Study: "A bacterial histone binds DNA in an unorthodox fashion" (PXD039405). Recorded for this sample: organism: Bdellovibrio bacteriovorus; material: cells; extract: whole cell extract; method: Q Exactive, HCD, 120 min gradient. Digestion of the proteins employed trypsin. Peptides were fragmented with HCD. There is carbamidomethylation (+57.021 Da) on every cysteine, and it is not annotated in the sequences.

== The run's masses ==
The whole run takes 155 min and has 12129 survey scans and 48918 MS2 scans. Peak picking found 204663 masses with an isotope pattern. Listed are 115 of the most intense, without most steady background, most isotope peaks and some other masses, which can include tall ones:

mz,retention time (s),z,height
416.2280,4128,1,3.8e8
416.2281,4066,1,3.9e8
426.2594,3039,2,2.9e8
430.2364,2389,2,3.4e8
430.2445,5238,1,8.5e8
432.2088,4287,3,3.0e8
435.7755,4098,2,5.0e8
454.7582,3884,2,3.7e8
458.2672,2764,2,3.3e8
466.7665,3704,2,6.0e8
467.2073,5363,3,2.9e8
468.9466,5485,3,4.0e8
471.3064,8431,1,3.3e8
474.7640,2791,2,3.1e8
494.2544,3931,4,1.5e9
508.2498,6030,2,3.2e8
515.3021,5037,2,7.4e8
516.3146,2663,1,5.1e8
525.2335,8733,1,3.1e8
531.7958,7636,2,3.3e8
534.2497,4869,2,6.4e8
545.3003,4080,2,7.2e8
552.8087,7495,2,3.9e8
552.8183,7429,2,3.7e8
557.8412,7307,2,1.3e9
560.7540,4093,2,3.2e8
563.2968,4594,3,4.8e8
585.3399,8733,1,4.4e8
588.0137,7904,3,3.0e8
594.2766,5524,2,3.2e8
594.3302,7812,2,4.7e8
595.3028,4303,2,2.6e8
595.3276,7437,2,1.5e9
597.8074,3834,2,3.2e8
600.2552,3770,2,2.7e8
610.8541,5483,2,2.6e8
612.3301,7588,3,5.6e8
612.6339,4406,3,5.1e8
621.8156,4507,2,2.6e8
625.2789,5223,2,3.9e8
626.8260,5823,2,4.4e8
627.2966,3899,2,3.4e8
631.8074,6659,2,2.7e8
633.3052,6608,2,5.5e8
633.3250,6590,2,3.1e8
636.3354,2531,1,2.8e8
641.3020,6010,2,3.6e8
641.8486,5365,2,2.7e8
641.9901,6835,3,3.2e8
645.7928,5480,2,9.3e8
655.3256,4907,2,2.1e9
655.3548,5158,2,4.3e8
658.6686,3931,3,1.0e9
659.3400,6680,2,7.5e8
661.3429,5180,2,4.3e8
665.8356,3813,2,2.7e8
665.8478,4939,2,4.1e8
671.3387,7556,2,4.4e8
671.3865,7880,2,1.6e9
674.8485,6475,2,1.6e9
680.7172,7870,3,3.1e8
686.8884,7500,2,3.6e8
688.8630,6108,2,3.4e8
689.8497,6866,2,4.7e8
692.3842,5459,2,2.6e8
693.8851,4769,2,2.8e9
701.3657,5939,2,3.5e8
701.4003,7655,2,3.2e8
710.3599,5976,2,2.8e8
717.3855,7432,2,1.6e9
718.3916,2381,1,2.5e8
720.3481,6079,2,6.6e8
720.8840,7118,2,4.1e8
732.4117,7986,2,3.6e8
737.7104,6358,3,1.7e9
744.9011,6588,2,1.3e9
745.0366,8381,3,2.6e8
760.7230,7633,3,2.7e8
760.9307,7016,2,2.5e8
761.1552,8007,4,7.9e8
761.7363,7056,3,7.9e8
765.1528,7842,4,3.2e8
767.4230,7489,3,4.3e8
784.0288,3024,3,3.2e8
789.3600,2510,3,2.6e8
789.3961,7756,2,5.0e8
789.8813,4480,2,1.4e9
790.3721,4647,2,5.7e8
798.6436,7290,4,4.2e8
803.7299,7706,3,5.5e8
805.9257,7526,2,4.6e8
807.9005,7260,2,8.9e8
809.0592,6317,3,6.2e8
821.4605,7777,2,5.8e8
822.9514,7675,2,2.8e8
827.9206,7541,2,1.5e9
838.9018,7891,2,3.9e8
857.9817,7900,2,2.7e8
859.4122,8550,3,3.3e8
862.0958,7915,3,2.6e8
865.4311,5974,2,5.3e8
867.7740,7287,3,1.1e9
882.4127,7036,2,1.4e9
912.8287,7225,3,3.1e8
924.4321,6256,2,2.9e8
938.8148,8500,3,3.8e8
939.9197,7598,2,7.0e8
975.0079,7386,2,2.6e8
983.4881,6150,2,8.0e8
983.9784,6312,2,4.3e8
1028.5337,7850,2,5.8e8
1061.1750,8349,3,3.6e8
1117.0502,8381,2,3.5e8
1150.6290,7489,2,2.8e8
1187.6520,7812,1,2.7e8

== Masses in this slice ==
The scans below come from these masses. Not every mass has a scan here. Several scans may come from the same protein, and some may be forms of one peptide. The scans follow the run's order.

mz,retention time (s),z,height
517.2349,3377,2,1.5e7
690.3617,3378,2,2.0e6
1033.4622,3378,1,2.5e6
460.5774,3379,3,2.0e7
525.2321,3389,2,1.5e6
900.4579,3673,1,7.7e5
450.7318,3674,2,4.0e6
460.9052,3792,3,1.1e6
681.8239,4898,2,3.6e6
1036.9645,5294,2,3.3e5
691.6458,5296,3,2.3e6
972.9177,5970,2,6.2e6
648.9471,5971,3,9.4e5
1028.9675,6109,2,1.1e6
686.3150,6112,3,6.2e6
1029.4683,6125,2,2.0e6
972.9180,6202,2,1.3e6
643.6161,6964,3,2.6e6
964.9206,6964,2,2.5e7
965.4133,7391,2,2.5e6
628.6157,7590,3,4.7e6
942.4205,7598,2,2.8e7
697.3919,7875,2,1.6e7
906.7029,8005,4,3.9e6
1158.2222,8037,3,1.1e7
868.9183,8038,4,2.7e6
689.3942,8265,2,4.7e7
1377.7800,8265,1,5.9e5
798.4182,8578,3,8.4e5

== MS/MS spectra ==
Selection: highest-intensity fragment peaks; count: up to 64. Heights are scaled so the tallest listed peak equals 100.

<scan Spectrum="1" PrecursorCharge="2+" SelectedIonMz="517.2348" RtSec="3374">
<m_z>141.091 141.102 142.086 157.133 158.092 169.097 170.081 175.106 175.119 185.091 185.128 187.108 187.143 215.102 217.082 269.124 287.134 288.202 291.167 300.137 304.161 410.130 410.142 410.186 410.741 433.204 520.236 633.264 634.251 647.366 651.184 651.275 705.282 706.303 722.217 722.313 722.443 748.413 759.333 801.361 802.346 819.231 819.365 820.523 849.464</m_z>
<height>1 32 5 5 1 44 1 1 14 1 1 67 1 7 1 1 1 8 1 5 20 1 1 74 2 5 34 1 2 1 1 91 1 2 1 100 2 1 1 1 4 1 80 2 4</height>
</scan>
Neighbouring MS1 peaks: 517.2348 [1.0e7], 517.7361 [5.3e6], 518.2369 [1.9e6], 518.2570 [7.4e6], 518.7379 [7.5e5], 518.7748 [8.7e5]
Peak annotations:
y1 175.119
y2 304.161
y3 433.204
y4 520.236
y5 651.275
y6 722.313
y7 819.365
y7²⁺ 410.186
b2 215.102
y1-NH3 158.092
y2-NH3 287.134
y5-H2O 633.264
y5-NH3 634.251
y6-NH3 705.282
y7-H2O 801.361
y7-NH3 802.346
a2 187.108
internal PA-CO 141.102
internal PA 169.097
internal SE 217.082
internal PAM 300.137
Ranked matches: {"DVPAMSEER": 0.99}
Protein: diguanylate cyclase (Bd1434, Q6MN29)

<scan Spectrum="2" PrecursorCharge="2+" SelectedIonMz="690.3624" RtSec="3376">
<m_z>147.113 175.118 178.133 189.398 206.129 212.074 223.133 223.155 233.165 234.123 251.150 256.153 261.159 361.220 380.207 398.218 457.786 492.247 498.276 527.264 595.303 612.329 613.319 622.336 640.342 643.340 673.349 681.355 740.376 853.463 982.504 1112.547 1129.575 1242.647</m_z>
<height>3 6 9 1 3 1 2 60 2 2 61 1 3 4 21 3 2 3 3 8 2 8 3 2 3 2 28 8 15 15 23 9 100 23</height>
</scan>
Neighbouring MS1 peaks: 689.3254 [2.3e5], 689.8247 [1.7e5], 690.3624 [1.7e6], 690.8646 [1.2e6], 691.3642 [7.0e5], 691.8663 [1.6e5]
Peak annotations:
y1 175.118
y3 361.220
y4 498.276
y5 612.329
y6 740.376
y7 853.463
y8 982.504
y9 1129.575
y10 1242.647
b2 251.150
b3 398.218
b4 527.264
b5 640.342
y5-NH3 595.303
y9-NH3 1112.547
y10-NH3²⁺ 613.319
b3-H2O 380.207
b5-H2O 622.336
a2 223.155
p-H2O²⁺ 681.355
internal LF-CO 233.165
internal LF 261.159
Ranked matches: {"HLFEIQNHSVR": 0.99}
Protein: diguanylate cyclase (Bd1434, Q6MN29)

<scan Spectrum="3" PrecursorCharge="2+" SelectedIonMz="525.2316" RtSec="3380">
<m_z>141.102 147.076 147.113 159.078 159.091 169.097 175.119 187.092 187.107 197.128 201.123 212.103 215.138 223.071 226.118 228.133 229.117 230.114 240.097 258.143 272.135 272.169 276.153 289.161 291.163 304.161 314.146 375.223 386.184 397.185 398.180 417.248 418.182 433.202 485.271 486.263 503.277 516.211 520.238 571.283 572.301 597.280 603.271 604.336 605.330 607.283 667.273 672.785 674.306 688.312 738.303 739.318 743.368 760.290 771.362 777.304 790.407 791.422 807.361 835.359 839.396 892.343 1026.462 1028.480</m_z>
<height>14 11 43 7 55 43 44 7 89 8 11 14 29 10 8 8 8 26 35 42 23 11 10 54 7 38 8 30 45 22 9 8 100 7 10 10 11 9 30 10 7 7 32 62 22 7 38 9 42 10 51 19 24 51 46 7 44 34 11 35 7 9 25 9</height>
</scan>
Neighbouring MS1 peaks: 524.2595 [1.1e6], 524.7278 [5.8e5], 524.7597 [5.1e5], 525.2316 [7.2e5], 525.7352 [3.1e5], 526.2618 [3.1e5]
Against scan 1, this peptide measures about 15.99 Da heavier. Recurring here: that scan's y1, y2, y3 and y4. Moved by the same mass, divided by the ion's charge: that scan's y5 to 667.273, y6 to 738.303, y7 to 835.359, y7²⁺ to 418.182.
Peak annotations:
y1 175.119
y2 304.161
y3 433.202
y4 520.238
y5 667.273
y6 738.303
y7 835.359
y7²⁺ 418.182
y5-CH4SO 603.271
y6-CH4SO 674.306
y7-CH4SO 771.362
y7-CH4SO²⁺ 386.184
a2 187.107
Ranked matches: {"DVPAM[Oxidation]SEER": 0.99}
Protein: diguanylate cyclase (Bd1434, Q6MN29)

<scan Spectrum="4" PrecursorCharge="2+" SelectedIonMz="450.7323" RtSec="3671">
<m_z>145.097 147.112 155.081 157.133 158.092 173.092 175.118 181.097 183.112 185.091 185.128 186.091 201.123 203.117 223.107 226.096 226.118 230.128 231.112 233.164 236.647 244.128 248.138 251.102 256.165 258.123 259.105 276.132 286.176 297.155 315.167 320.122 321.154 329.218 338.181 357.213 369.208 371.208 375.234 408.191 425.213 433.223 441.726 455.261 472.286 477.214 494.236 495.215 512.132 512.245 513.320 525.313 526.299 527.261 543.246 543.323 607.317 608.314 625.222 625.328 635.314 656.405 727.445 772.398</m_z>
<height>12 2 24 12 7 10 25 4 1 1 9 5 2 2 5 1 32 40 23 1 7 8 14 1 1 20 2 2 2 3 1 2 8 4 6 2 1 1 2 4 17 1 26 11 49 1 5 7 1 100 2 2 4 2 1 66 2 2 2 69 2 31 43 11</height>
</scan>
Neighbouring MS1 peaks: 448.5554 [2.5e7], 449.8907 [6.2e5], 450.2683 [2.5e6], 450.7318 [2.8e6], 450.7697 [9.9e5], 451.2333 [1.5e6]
Peak annotations:
y1 175.118
y2 338.181
y3 425.213
y4 512.245
y5 625.328
y6 772.398
b2 276.132
y1-NH3 158.092
y2-NH3 321.154
y3-NH3 408.191
y4-H2O 494.236
y4-NH3 495.215
y5-H2O 607.317
b2-H2O 258.123
b2-NH3 259.105
b3-H2O 371.208
a2 248.138
p-H2O²⁺ 441.726
internal IS-H2O 183.112
internal IS 201.123
internal SY-CO 223.107
internal SY 251.102
Ranked matches: {"QFISSYR": 0.99}
Protein: diguanylate cyclase (Bd1434, Q6MN29)
Probably mixed in: ATAIAPSLR, 2+, precursor 450.27. Ions: b2 173.092, b3 244.128, b4 357.213, y3 375.234, y4 472.286, y5 543.323, y6 656.405, y7 727.445

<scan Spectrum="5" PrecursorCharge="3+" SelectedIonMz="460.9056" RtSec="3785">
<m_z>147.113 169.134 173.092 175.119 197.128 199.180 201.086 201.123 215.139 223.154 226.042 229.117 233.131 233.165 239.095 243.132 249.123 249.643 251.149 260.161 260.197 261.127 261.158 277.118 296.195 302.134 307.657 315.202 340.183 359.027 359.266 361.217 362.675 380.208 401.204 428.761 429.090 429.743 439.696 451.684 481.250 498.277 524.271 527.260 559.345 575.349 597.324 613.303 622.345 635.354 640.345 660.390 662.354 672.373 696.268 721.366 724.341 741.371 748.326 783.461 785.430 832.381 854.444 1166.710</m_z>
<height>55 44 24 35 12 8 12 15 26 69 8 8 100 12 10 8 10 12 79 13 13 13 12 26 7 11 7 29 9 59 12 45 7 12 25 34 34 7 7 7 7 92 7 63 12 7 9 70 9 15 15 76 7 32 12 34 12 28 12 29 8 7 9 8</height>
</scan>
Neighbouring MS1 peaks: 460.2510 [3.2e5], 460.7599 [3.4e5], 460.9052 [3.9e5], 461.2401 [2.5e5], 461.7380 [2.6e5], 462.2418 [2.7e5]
Relative to scan 2, this peptide measures about 0.98 Da heavier. Recurring here: scan 2's b2, b4, b5, y1, y3 and y4. Shifted by that mass: that scan's y5 to 613.303, y7 to 854.444.
Peak annotations:
y1 175.119
y3 361.217
y4 498.277
y4²⁺ 249.643
y5 613.303
y7 854.444
b2 251.149
b4 527.260
b5 640.345
y4-NH3 481.250
y6-NH3 724.341
y6-NH3²⁺ 362.675
b3-H2O 380.208
a2 223.154
Ranked matches: {"HLFEIQN[Deamidated]HSVR": 0.99}
Protein: diguanylate cyclase (Bd1434, Q6MN29)

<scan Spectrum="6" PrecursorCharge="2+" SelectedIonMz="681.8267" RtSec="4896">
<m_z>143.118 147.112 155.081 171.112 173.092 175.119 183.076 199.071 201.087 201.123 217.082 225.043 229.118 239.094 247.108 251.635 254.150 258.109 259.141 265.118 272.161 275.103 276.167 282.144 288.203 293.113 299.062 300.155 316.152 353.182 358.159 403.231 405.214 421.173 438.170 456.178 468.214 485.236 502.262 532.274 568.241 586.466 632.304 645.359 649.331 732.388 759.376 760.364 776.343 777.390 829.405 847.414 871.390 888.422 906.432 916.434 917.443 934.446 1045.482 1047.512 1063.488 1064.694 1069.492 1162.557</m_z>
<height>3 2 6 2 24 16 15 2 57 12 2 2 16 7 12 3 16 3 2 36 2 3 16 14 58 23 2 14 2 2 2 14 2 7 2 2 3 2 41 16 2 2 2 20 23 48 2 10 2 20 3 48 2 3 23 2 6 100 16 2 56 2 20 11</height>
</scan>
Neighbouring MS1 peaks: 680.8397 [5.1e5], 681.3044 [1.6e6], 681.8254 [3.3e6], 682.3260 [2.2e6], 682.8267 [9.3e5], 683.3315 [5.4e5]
Peak annotations:
y1 175.119
y2 288.203
y3 403.231
y4 532.274
y5 645.359
y6 732.388
y7 847.414
y8 934.446
y9 1063.488
y10 1162.557
b2 201.087
b3 300.155
y7-H2O 829.405
y8-H2O 916.434
y9-H2O 1045.482
b2-H2O 183.076
b3-H2O 282.144
a2 173.092
a3 272.161
internal AV-CO 143.118
internal AV 171.112
internal ES-H2O 199.071
internal SI 201.123
internal ES 217.082
internal VE 229.118
internal VES 316.152
internal IED 358.159
Ranked matches: {"EAVESN[Deamidated]SIEDLR": 0.90}
Protein: diguanylate cyclase (Bd1434, Q6MN29)

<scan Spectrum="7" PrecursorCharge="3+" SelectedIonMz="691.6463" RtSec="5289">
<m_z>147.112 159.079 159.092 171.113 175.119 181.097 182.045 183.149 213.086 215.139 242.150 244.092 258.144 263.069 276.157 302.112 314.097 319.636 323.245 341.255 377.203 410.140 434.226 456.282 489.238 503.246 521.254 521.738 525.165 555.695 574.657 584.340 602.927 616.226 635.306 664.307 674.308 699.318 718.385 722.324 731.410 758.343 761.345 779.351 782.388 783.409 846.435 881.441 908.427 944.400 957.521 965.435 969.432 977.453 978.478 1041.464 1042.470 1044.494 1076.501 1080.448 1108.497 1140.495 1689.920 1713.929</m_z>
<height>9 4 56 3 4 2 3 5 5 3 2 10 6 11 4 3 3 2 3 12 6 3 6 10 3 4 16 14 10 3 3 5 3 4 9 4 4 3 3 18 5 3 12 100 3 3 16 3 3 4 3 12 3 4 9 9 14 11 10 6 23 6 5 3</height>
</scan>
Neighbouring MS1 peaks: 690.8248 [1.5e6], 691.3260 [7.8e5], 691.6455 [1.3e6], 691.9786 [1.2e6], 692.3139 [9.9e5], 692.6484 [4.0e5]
Peak annotations:
y1 147.112
y2 276.157
y3 377.203
y4 434.226
y5 521.254
y6 635.306
y7 722.324
y8 779.351
y9 965.435
y10 1080.448
b3 341.255
b4 456.282
b5 584.340
b6 731.410
b7 846.435
b9 1108.497
y2-H2O 258.144
y5-H2O 503.246
y8-H2O 761.345
b3-H2O 323.245
b9-CH4SO 1044.494
internal DQ 244.092
internal DM[Oxidation] 263.069
internal DW 302.112
internal FDM[Oxidation] 410.140
internal FDM[Oxidation]D 525.165
W immonium 159.092
Ranked matches: {"KLVDQFDM[Oxidation]DWGSNSGTEK": 0.99}
Protein: diguanylate cyclase (Bd1434, Q6MN29)

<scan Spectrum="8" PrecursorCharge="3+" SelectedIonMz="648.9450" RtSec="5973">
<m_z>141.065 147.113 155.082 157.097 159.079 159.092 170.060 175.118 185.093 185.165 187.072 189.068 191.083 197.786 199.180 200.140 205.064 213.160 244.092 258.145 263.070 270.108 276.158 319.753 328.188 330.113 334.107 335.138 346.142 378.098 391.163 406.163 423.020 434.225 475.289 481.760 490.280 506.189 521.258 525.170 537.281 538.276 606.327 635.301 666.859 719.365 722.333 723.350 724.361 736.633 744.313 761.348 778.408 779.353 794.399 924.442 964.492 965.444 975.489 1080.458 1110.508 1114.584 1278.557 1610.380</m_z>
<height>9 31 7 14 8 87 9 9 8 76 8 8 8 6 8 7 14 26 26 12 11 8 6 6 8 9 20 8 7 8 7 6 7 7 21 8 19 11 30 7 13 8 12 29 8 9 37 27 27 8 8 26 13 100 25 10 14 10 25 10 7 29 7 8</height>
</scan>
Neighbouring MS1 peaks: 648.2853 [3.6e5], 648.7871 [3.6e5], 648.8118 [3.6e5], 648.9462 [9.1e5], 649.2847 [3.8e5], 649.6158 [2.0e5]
Relative to scan 7, this peptide measures about 128.10 Da lighter. The peaks in common include that scan's y2, y4, y5, y6, y7, y8, y9 and y10. Shifted by that mass: that scan's b4 to 328.188 (b3 here).
Peak annotations:
y1 147.113
y2 276.158
y4 434.225
y5 521.258
y6 635.301
y7 722.333
y8 779.353
y9 965.444
y10 1080.458
b2 213.160
b3 328.188
y2-H2O 258.145
y8-H2O 761.348
a2 185.165
internal DQ 244.092
internal DM[Oxidation] 263.070
internal DM[Oxidation]D 378.098
internal DQF 391.163
internal DQFD 506.189
internal FDM[Oxidation]D 525.170
W immonium 159.092
Ranked matches: {"LVDQFDM[Oxidation]DWGSNSGTEK": 0.99}
Protein: diguanylate cyclase (Bd1434, Q6MN29)

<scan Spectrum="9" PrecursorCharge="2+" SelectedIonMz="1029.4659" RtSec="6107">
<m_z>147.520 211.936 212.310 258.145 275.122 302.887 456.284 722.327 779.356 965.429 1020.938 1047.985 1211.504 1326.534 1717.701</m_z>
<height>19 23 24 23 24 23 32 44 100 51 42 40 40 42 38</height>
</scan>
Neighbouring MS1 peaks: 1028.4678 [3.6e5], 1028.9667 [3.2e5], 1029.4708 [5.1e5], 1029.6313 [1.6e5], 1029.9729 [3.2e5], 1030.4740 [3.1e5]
Peak annotations:
y7 722.327
y8 779.356
y9 965.429
y11 1211.504
y12 1326.534
b4 456.284
y2-H2O 258.145
Ranked matches: {"KLVDQFDMDWGSNSGTEK via the M+1 peak": 0.90}
Protein: diguanylate cyclase (Bd1434, Q6MN29)

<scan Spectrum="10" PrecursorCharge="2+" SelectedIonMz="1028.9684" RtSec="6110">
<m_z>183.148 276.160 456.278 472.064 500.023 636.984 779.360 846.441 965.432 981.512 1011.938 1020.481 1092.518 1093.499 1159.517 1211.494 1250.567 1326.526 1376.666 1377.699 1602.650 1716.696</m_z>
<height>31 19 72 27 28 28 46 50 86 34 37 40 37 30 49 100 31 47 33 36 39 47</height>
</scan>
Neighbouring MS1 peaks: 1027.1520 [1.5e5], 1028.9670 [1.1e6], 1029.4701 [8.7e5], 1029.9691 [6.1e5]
Relative to scan 7, this peptide measures about 15.99 Da lighter. Shared peaks include that scan's b4, b7, y2, y8 and y9. Shifted by that mass: that scan's b9 to 1092.518.
Peak annotations:
y2 276.160
y8 779.360
y9 965.432
y11 1211.494
y12 1326.526
y15 1716.696
b4 456.278
b7 846.441
b9 1092.518
p-NH3²⁺ 1020.481
Ranked matches: {"KLVDQFDMDWGSNSGTEK": 0.90}
Protein: diguanylate cyclase (Bd1434, Q6MN29)

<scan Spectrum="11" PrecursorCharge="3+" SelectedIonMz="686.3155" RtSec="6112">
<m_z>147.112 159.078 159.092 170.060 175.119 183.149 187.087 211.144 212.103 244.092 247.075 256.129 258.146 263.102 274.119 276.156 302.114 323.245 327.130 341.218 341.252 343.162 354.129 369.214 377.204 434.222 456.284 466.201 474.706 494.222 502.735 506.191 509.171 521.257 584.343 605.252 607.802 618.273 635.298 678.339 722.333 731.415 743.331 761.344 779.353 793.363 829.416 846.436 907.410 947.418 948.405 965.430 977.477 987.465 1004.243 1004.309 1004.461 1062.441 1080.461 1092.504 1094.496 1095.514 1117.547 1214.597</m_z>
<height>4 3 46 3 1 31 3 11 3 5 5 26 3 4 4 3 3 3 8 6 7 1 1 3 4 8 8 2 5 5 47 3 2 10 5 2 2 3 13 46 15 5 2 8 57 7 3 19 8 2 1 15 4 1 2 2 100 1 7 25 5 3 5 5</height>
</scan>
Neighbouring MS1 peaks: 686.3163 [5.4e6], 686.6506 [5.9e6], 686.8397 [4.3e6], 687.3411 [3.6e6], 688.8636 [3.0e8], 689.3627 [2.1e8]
The same neutral mass as scan 10, at another charge and at about the same time. The peaks in common include scan 10's b4, b7, b9, y2, y8 and y9.
Peak annotations:
y1 147.112
y2 276.156
y3 377.204
y4 434.222
y5 521.257
y6 635.298
y7 722.333
y8 779.353
y9 965.430
y10 1080.461
b3 341.252
b4 456.284
b5 584.343
b6 731.415
b7 846.436
b8 977.477
b9 1092.504
y2-H2O 258.146
y6-NH3 618.273
y8-H2O 761.344
y9-H2O 947.418
y9-NH3 948.405
y9-NH3²⁺ 474.706
y10-H2O 1062.441
b3-H2O 323.245
b7-NH3 829.416
internal GT 159.078
internal DQ 244.092
internal DM 247.075
internal FD 263.102
internal DW-CO 274.119
internal DW 302.114
internal VDQ 343.162
internal DQFD 506.191
internal FDMD 509.171
W immonium 159.092
Ranked matches: {"KLVDQFDMDWGSNSGTEK": 0.99}
Protein: diguanylate cyclase (Bd1434, Q6MN29)

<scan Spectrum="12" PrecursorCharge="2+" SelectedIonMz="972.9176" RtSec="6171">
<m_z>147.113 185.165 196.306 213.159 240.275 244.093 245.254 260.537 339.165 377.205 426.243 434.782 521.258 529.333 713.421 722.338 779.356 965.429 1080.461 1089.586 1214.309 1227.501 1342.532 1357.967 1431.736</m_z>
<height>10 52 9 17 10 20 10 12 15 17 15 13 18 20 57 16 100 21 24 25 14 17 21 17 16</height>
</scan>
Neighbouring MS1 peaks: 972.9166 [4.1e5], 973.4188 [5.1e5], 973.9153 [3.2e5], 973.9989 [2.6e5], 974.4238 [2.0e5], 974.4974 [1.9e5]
Same neutral mass as scan 8, in a different charge state, but 3 min later. Shared peaks include scan 8's b2, y1, y5, y7, y8, y9 and y10.
Peak annotations:
y1 147.113
y3 377.205
y5 521.258
y7 722.338
y8 779.356
y9 965.429
y10 1080.461
y11 1227.501
y12 1342.532
b2 213.159
a2 185.165
internal DQ 244.093
Ranked matches: {"LVDQFDM[Oxidation]DWGSNSGTEK": 0.99}
Protein: diguanylate cyclase (Bd1434, Q6MN29)

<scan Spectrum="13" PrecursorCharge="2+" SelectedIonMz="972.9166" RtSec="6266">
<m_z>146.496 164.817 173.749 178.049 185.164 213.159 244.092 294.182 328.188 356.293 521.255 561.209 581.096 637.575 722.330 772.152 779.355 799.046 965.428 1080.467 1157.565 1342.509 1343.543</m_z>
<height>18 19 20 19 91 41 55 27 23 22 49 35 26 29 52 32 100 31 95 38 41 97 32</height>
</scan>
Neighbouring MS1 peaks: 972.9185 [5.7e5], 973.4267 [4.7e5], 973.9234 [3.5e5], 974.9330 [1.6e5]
The same precursor as scan 12, but 2 min later. Recurring here: that scan's b2, y5, y7, y8, y9, y10 and y12.
Peak annotations:
y5 521.255
y7 722.330
y8 779.355
y9 965.428
y10 1080.467
y12 1342.509
b2 213.159
b3 328.188
a2 185.164
internal DQ 244.092
Ranked matches: {"LVDQFDM[Oxidation]DWGSNSGTEK": 0.99}
Protein: diguanylate cyclase (Bd1434, Q6MN29)

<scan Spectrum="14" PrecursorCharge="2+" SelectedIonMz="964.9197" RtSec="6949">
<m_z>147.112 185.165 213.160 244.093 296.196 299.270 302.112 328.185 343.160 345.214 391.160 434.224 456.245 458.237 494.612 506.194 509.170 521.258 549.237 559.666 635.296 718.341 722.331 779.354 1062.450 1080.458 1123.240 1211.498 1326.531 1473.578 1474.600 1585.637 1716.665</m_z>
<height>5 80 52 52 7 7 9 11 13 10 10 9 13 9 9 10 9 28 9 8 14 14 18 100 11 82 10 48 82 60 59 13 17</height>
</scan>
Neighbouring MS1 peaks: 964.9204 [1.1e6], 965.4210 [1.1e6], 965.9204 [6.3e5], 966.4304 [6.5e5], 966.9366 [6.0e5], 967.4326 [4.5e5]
Compared with scan 8, the neutral mass is about 15.99 Da lighter. Shared peaks include that scan's b3, y1, y4, y5, y6, y7, y8 and y10.
Peak annotations:
y1 147.112
y4 434.224
y5 521.258
y6 635.296
y7 722.331
y8 779.354
y10 1080.458
y11 1211.498
y12 1326.531
y13 1473.578
y15 1716.665
b2 213.160
b3 328.185
b4 456.245
b6 718.341
y10-H2O 1062.450
a2 185.165
internal DQ 244.093
internal DW 302.112
internal VDQ 343.160
internal DQF 391.160
internal FDMD 509.170
Ranked matches: {"LVDQFDMDWGSNSGTEK": 0.99}
Protein: diguanylate cyclase (Bd1434, Q6MN29)

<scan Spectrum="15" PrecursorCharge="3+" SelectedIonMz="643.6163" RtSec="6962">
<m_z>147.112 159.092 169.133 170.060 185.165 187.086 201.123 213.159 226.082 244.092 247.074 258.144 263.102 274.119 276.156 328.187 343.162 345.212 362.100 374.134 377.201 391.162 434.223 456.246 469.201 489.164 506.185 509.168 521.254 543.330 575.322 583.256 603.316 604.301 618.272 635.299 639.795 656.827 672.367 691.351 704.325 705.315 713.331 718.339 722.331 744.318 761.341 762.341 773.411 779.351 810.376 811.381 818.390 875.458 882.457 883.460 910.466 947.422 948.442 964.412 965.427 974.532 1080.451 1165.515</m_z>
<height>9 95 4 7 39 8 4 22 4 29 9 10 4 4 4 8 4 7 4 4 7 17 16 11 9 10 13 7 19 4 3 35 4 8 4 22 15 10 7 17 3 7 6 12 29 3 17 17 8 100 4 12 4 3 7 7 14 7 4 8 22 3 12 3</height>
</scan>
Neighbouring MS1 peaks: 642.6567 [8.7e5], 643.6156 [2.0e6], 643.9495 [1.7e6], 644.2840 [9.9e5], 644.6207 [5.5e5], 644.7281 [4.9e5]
Same neutral mass as scan 14, in a different charge state and at about the same time. The peaks in common include scan 14's b6, y1, y4, y5, y6, y7, y8 and y10.
Peak annotations:
y1 147.112
y2 276.156
y3 377.201
y4 434.223
y5 521.254
y6 635.299
y7 722.331
y8 779.351
y9 965.427
y10 1080.451
b2 213.159
b3 328.187
b4 456.246
b5 603.316
b6 718.339
b8 964.412
y2-H2O 258.144
y6-NH3 618.272
y7-H2O 704.325
y7-NH3 705.315
y8-H2O 761.341
y9-H2O 947.422
a2 185.165
internal DQ 244.092
internal DM 247.074
internal FD 263.102
internal VDQ 343.162
internal DMD 362.100
internal DQF 391.162
internal DQFD 506.185
internal FDMD 509.168
W immonium 159.092
Ranked matches: {"LVDQFDMDWGSNSGTEK": 0.99}
Protein: diguanylate cyclase (Bd1434, Q6MN29)

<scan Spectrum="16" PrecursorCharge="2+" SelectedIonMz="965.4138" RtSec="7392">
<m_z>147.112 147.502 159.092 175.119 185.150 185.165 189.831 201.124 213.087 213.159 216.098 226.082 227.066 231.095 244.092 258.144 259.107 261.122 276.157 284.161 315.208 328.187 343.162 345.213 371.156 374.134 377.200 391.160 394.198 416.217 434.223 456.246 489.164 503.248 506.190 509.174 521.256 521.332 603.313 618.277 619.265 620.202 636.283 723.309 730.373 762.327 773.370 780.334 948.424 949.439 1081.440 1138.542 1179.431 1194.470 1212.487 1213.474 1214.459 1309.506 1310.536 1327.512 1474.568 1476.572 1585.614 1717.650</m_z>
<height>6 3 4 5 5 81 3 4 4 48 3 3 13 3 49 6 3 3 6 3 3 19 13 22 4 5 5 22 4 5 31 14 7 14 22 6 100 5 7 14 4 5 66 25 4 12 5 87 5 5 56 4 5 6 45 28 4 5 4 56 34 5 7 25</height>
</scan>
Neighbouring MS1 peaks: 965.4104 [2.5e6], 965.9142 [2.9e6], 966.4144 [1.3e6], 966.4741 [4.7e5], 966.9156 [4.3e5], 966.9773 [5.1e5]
Against scan 15, this peptide measures about 0.99 Da heavier. Recurring here: scan 15's b3, b4, b5, y1, y2, y3, y4 and y5. Moved by the same mass: that scan's y6 to 636.283, y7 to 723.309, y8 to 780.334, y10 to 1081.440.
Peak annotations:
y1 147.112
y2 276.157
y3 377.200
y4 434.223
y5 521.256
y6 636.283
y7 723.309
y8 780.334
y10 1081.440
y11 1212.487
y12 1327.512
y13 1474.568
y15 1717.650
b2 213.159
b3 328.187
b4 456.246
b5 603.313
y2-H2O 258.144
y4-H2O 416.217
y5-H2O 503.248
y6-H2O 618.277
y6-NH3 619.265
y8-H2O 762.327
y9-H2O 948.424
y11-H2O 1194.470
y12-H2O 1309.506
y14-NH3 1585.614
a2 185.165
internal DQ-CO 216.098
internal DQ 244.092
internal VDQ 343.162
internal DQF 391.160
internal DQFD 506.190
W immonium 159.092
Ranked matches: {"LVDQFDMDWGSN[Deamidated]SGTEK": 0.99}
Protein: diguanylate cyclase (Bd1434, Q6MN29)

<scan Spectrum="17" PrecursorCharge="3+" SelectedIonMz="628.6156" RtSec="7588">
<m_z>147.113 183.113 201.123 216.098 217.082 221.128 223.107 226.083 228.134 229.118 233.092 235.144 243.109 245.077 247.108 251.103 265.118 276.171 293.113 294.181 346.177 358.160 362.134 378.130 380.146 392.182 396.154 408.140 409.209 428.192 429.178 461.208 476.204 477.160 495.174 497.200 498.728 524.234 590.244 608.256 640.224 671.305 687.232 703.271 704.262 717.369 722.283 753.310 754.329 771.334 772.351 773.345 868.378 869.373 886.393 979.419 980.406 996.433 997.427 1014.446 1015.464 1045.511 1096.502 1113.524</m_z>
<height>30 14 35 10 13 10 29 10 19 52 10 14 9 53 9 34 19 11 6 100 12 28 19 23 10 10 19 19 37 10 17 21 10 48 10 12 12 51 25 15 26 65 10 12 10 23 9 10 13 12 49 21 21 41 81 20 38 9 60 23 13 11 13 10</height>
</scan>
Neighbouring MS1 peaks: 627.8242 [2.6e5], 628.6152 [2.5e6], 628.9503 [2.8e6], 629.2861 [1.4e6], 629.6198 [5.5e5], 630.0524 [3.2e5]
Peak annotations:
y1 147.113
y2 294.181
y3 409.209
y4 524.234
y5 671.305
y6 772.351
y7 886.393
y8 1014.446
y9 1113.524
b2 229.118
b3 358.160
b5 608.256
y2-H2O 276.171
y3-NH3 392.182
y7-H2O 868.378
y7-NH3 869.373
y8-H2O 996.433
y8-NH3 997.427
y8-H2O²⁺ 498.728
y9-NH3 1096.502
b5-H2O 590.244
b6-H2O 753.310
a2 201.123
internal NT 216.098
internal DE-CO 217.082
internal YS-CO 223.107
internal VQ 228.134
internal YS-H2O 233.092
internal QN 243.109
internal DE 245.077
internal YS 251.103
internal EY-CO 265.118
internal EY 293.113
internal EYS-H2O 362.134
internal FDD 378.130
internal EYS 380.146
internal DEY 408.140
internal DEYS 495.174
Ranked matches: {"IDEYSYVQNTFDDFK": 0.99}
Protein: diguanylate cyclase (Bd1434, Q6MN29)

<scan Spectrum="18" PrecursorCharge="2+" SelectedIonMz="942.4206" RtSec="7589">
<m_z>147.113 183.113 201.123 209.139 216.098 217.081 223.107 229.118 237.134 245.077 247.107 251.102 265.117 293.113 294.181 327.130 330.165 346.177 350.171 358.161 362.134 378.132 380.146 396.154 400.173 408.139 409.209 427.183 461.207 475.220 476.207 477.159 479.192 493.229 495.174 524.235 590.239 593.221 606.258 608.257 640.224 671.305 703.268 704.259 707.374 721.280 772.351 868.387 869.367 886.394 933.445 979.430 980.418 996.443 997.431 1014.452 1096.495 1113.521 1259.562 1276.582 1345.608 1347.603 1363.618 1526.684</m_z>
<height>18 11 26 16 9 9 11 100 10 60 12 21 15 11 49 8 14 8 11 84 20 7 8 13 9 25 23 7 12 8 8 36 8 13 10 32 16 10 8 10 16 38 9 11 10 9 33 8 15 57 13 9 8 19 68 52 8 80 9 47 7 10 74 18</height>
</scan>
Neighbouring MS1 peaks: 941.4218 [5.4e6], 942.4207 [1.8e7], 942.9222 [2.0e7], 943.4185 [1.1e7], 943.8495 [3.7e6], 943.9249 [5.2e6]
Same neutral mass as scan 17, at another charge and at about the same time. Shared peaks include that scan's y2, y3, y4, y5, y6, y7, y8 and y9.
Peak annotations:
y1 147.113
y2 294.181
y3 409.209
y4 524.235
y5 671.305
y6 772.351
y7 886.394
y8 1014.452
y9 1113.521
y10 1276.582
y11 1363.618
y12 1526.684
b2 229.118
b3 358.161
b5 608.257
y7-H2O 868.387
y7-NH3 869.367
y8-H2O 996.443
y8-NH3 997.431
y9-NH3 1096.495
y10-NH3 1259.562
y11-H2O 1345.608
a2 201.123
a3 330.165
internal NT 216.098
internal DE-CO 217.081
internal YS-CO 223.107
internal DE 245.077
internal YS 251.102
internal EY-CO 265.117
internal EY 293.113
internal SYV 350.171
internal EYS-H2O 362.134
internal FDD 378.132
internal EYS 380.146
internal DEY 408.139
internal DEYS 495.174
Ranked matches: {"IDEYSYVQNTFDDFK": 0.99}
Protein: diguanylate cyclase (Bd1434, Q6MN29)

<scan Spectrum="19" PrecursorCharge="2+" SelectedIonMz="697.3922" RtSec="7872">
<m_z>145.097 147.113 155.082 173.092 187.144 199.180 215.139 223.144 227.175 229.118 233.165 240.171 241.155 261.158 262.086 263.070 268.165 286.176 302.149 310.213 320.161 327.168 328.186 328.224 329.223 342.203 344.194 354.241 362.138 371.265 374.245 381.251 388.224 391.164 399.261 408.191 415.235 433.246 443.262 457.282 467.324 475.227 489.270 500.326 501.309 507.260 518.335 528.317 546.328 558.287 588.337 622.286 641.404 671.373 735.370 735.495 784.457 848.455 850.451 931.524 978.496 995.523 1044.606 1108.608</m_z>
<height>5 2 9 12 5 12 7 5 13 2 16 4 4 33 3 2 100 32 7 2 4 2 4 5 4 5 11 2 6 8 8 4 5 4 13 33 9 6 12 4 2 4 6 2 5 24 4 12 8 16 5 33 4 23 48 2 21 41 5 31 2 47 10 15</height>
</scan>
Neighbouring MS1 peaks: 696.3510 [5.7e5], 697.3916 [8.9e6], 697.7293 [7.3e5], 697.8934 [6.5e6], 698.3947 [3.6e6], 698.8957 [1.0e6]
Peak annotations:
y1 147.113
y2 261.158
y3 408.191
y4 507.260
y5 622.286
y6 735.370
y7 848.455
y8 995.523
y9 1108.608
b2 173.092
b3 286.176
b4 399.261
b5 546.328
y3-CH4SO 344.194
y3-NH3 391.164
y4-CH4SO 443.262
y5-CH4SO 558.287
y6-CH4SO 671.373
y7-CH4SO 784.457
y8-CH4SO 931.524
y8-NH3 978.496
y9-CH4SO 1044.606
b2-H2O 155.082
b3-H2O 268.165
b4-H2O 381.251
b5-H2O 528.317
b6-H2O 641.404
a2 145.097
a4 371.265
a5 518.335
internal TL-CO 187.144
internal LL-CO 199.180
internal TL 215.139
internal LL 227.175
internal LD 229.118
internal M[Oxidation]N 262.086
internal TLL-H2O 310.213
internal LDV 328.186
internal TLL 328.224
internal ILD 342.203
internal DVM[Oxidation] 362.138
internal LLF 374.245
internal FILD 489.270
Ranked matches: {"ATLLFILDVM[Oxidation]NK": 0.99}
Protein: diguanylate cyclase (Bd1434, Q6MN29)

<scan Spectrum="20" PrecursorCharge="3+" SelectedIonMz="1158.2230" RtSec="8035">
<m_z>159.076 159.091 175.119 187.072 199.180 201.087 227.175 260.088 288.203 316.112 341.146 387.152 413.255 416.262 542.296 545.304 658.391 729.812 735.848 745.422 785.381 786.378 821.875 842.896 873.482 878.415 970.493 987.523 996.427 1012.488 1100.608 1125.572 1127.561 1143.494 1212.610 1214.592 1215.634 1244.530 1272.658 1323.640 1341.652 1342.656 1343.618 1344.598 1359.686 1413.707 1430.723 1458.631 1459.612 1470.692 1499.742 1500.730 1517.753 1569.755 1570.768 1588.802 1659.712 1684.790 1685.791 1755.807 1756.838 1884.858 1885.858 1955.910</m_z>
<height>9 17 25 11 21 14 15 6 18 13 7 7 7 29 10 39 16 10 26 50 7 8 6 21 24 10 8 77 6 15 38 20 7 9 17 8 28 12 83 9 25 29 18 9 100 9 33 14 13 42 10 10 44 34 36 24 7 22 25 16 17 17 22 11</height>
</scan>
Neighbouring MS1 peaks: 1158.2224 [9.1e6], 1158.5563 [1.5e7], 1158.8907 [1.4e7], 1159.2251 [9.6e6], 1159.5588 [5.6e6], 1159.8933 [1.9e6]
Peak annotations:
y1 175.119
y2 288.203
y3 416.262
y4 545.304
y5 658.391
y6 745.422
y7 873.482
y8 987.523
y9 1100.608
y10 1215.634
y11 1272.658
y12 1359.686
y13 1430.723
y14 1517.753
y15 1588.802
b2 227.175
b3 413.255
b4 542.296
b8 1012.488
b9 1125.572
b10 1212.610
b11 1341.652
b12 1470.692
b12²⁺ 735.848
b13 1569.755
b13²⁺ 785.381
b14 1684.790
b14²⁺ 842.896
b15 1755.807
b15²⁺ 878.415
b16 1884.858
b17 1955.910
y8-NH3 970.493
y12-NH3 1342.656
y13-NH3 1413.707
y14-H2O 1499.742
y14-NH3 1500.730
y15-H2O 1570.768
b11-H2O 1323.640
a2 199.180
internal AS 159.076
internal AD 187.072
internal AE 201.087
internal SGD 260.088
internal DAE 316.112
internal DAEA 387.152
W immonium 159.091
b14 M+1 1685.791
b16 M+1 1885.858
Ranked matches: {"IIWEFADHLSEEVDAEASASGDINQSLEQLR": 0.99}
Protein: diguanylate cyclase (Bd1434, Q6MN29)

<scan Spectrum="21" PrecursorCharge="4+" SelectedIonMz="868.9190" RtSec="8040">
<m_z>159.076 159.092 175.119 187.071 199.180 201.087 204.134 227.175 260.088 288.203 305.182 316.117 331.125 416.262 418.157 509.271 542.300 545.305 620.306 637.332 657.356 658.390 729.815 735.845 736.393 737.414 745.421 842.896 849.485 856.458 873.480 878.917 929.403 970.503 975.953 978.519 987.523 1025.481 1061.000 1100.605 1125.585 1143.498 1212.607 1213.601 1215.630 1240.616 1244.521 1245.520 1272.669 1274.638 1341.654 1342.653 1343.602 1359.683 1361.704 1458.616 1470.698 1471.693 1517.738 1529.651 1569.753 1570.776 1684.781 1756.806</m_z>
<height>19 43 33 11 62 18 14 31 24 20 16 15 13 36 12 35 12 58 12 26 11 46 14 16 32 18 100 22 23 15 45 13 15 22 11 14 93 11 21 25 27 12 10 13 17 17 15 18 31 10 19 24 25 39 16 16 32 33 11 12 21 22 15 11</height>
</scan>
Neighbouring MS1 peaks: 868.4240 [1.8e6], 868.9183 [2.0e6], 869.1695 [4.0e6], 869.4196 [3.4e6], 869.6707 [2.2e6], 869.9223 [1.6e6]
Same neutral mass as scan 20, in a different charge state and at about the same time. The peaks in common include that scan's y6, y7, y8, y9, y10, y11, y12 and y14.
Peak annotations:
y1 175.119
y2 288.203
y3 416.262
y4 545.305
y5 658.390
y6 745.421
y7 873.480
y8 987.523
y9 1100.605
y10 1215.630
y11 1272.669
y12 1359.683
y14 1517.738
b2 227.175
b4 542.300
b9 1125.585
b10 1212.607
b11 1341.654
b12 1470.698
b12²⁺ 735.845
b13 1569.753
b14 1684.781
b14²⁺ 842.896
y7-NH3 856.458
y8-NH3 970.503
y12-NH3 1342.653
y15-H2O 1570.776
a2 199.180
internal AS 159.076
internal AD 187.071
internal AE 201.087
internal SGD 260.088
internal ASGD 331.125
W immonium 159.092
b10 M+1 1213.601
b12 M+1 1471.693
Ranked matches: {"IIWEFADHLSEEVDAEASASGDINQSLEQLR": 0.99}
Protein: diguanylate cyclase (Bd1434, Q6MN29)

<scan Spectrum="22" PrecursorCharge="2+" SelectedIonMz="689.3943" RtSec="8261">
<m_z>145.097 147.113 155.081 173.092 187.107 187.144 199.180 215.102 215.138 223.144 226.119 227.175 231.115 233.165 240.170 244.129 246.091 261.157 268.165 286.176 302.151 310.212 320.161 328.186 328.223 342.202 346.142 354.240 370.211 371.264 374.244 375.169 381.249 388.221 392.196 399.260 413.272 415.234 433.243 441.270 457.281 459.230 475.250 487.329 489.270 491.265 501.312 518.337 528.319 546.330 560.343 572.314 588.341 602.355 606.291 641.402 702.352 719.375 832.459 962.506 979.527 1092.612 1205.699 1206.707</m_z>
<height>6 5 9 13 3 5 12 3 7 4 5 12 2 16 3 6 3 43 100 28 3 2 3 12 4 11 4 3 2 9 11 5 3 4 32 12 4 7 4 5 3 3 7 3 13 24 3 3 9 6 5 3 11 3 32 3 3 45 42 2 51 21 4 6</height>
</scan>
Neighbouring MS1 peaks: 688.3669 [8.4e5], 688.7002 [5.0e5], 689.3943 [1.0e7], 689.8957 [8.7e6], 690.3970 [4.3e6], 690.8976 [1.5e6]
Compared with scan 19, this peptide measures about 16.00 Da lighter. The peaks in common include that scan's b2, b3, b4, b5, y1 and y2. Shifted by that mass: scan 19's y3 to 392.196, y4 to 491.265, y5 to 606.291, y6 to 719.375, y7 to 832.459.
Peak annotations:
y1 147.113
y2 261.157
y3 392.196
y4 491.265
y5 606.291
y6 719.375
y7 832.459
y8 979.527
y9 1092.612
y10 1205.699
b2 173.092
b3 286.176
b4 399.260
b5 546.330
y2-NH3 244.129
y3-NH3 375.169
y6-NH3 702.352
y8-NH3 962.506
b2-H2O 155.081
b3-H2O 268.165
b4-H2O 381.249
b5-H2O 528.319
b6-H2O 641.402
a2 145.097
a4 371.264
a5 518.337
internal DV-CO 187.107
internal TL-CO 187.144
internal LL-CO 199.180
internal DV 215.102
internal TL 215.138
internal LL 227.175
internal VM 231.115
internal MN 246.091
internal TLL-H2O 310.212
internal LDV 328.186
internal TLL 328.223
internal ILD 342.202
internal DVM 346.142
internal LLF 374.244
internal ILDV 441.270
internal LDVM 459.230
internal LLFI 487.329
internal FILD 489.270
y10 M+1 1206.707
Ranked matches: {"ATLLFILDVMNK": 0.99}
Protein: diguanylate cyclase (Bd1434, Q6MN29)

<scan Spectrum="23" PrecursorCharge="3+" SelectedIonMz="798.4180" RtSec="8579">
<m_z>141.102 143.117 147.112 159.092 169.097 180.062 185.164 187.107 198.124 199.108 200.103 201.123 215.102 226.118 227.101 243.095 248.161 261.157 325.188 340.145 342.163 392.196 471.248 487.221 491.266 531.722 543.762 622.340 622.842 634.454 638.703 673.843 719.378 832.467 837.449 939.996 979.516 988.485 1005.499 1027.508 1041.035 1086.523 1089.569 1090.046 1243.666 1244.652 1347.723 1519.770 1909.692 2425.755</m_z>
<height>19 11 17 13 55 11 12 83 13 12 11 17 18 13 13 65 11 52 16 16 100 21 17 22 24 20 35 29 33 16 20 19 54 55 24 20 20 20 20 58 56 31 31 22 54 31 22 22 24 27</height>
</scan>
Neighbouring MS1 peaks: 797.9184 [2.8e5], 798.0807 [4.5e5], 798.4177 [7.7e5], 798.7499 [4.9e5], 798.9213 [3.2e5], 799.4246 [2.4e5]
Peak annotations:
y1 147.112
y2 261.157
y3 392.196
y4 491.266
y6 719.378
y7 832.467
y8 979.516
y16²⁺ 939.996
y18²⁺ 1041.035
y19²⁺ 1089.569
b2 215.102
b15²⁺ 837.449
a2 187.107
Ranked matches: {"DVPAMSEERATLLFILDVMNK via the M+1 peak": 0.99}
Protein: diguanylate cyclase (Bd1434, Q6MN29)

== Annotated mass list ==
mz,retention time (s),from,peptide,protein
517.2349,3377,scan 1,DVPAMSEER,diguanylate cyclase (Q6MN29)
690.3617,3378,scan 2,HLFEIQNHSVR,diguanylate cyclase (Q6MN29)
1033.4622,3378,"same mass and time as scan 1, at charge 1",DVPAMSEER,diguanylate cyclase (Q6MN29)
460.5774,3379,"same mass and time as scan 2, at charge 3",HLFEIQNHSVR,diguanylate cyclase (Q6MN29)
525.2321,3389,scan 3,DVPAM[Oxidation]SEER,diguanylate cyclase (Q6MN29)
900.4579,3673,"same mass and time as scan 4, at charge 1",QFISSYR,diguanylate cyclase (Q6MN29)
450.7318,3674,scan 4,QFISSYR,diguanylate cyclase (Q6MN29)
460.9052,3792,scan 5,HLFEIQN[Deamidated]HSVR,diguanylate cyclase (Q6MN29)
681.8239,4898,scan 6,EAVESN[Deamidated]SIEDLR,diguanylate cyclase (Q6MN29)
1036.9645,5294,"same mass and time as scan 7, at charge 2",KLVDQFDM[Oxidation]DWGSNSGTEK,diguanylate cyclase (Q6MN29)
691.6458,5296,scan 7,KLVDQFDM[Oxidation]DWGSNSGTEK,diguanylate cyclase (Q6MN29)
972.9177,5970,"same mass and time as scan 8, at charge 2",LVDQFDM[Oxidation]DWGSNSGTEK,diguanylate cyclase (Q6MN29)
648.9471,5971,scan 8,LVDQFDM[Oxidation]DWGSNSGTEK,diguanylate cyclase (Q6MN29)
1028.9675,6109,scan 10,KLVDQFDMDWGSNSGTEK,diguanylate cyclase (Q6MN29)
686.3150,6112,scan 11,KLVDQFDMDWGSNSGTEK,diguanylate cyclase (Q6MN29)
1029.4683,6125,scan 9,KLVDQFDMDWGSNSGTEK via the M+1 peak,diguanylate cyclase (Q6MN29)
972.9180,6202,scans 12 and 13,LVDQFDM[Oxidation]DWGSNSGTEK,diguanylate cyclase (Q6MN29)
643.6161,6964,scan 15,LVDQFDMDWGSNSGTEK,diguanylate cyclase (Q6MN29)
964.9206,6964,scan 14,LVDQFDMDWGSNSGTEK,diguanylate cyclase (Q6MN29)
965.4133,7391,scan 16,LVDQFDMDWGSN[Deamidated]SGTEK,diguanylate cyclase (Q6MN29)
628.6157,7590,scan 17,IDEYSYVQNTFDDFK,diguanylate cyclase (Q6MN29)
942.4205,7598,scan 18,IDEYSYVQNTFDDFK,diguanylate cyclase (Q6MN29)
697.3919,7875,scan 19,ATLLFILDVM[Oxidation]NK,diguanylate cyclase (Q6MN29)
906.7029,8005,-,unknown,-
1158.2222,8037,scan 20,IIWEFADHLSEEVDAEASASGDINQSLEQLR,diguanylate cyclase (Q6MN29)
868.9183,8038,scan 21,IIWEFADHLSEEVDAEASASGDINQSLEQLR,diguanylate cyclase (Q6MN29)
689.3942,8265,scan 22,ATLLFILDVMNK,diguanylate cyclase (Q6MN29)
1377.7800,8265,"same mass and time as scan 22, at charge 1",ATLLFILDVMNK,diguanylate cyclase (Q6MN29)
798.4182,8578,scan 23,DVPAMSEERATLLFILDVMNK via the M+1 peak,diguanylate cyclase (Q6MN29)

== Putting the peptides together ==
- Scans 1, 2, 3, 4, 5, 6, 7, 8, 9, 10, 11, 12, 13, 14, 15, 16, 17, 18, 19, 20, 21, 22 and 23: 10 peptides of diguanylate cyclase (Bd1434, Q6MN29). These scans cover residues 46-63, 66-97, 127-148 and 150-192 of its 408 residues.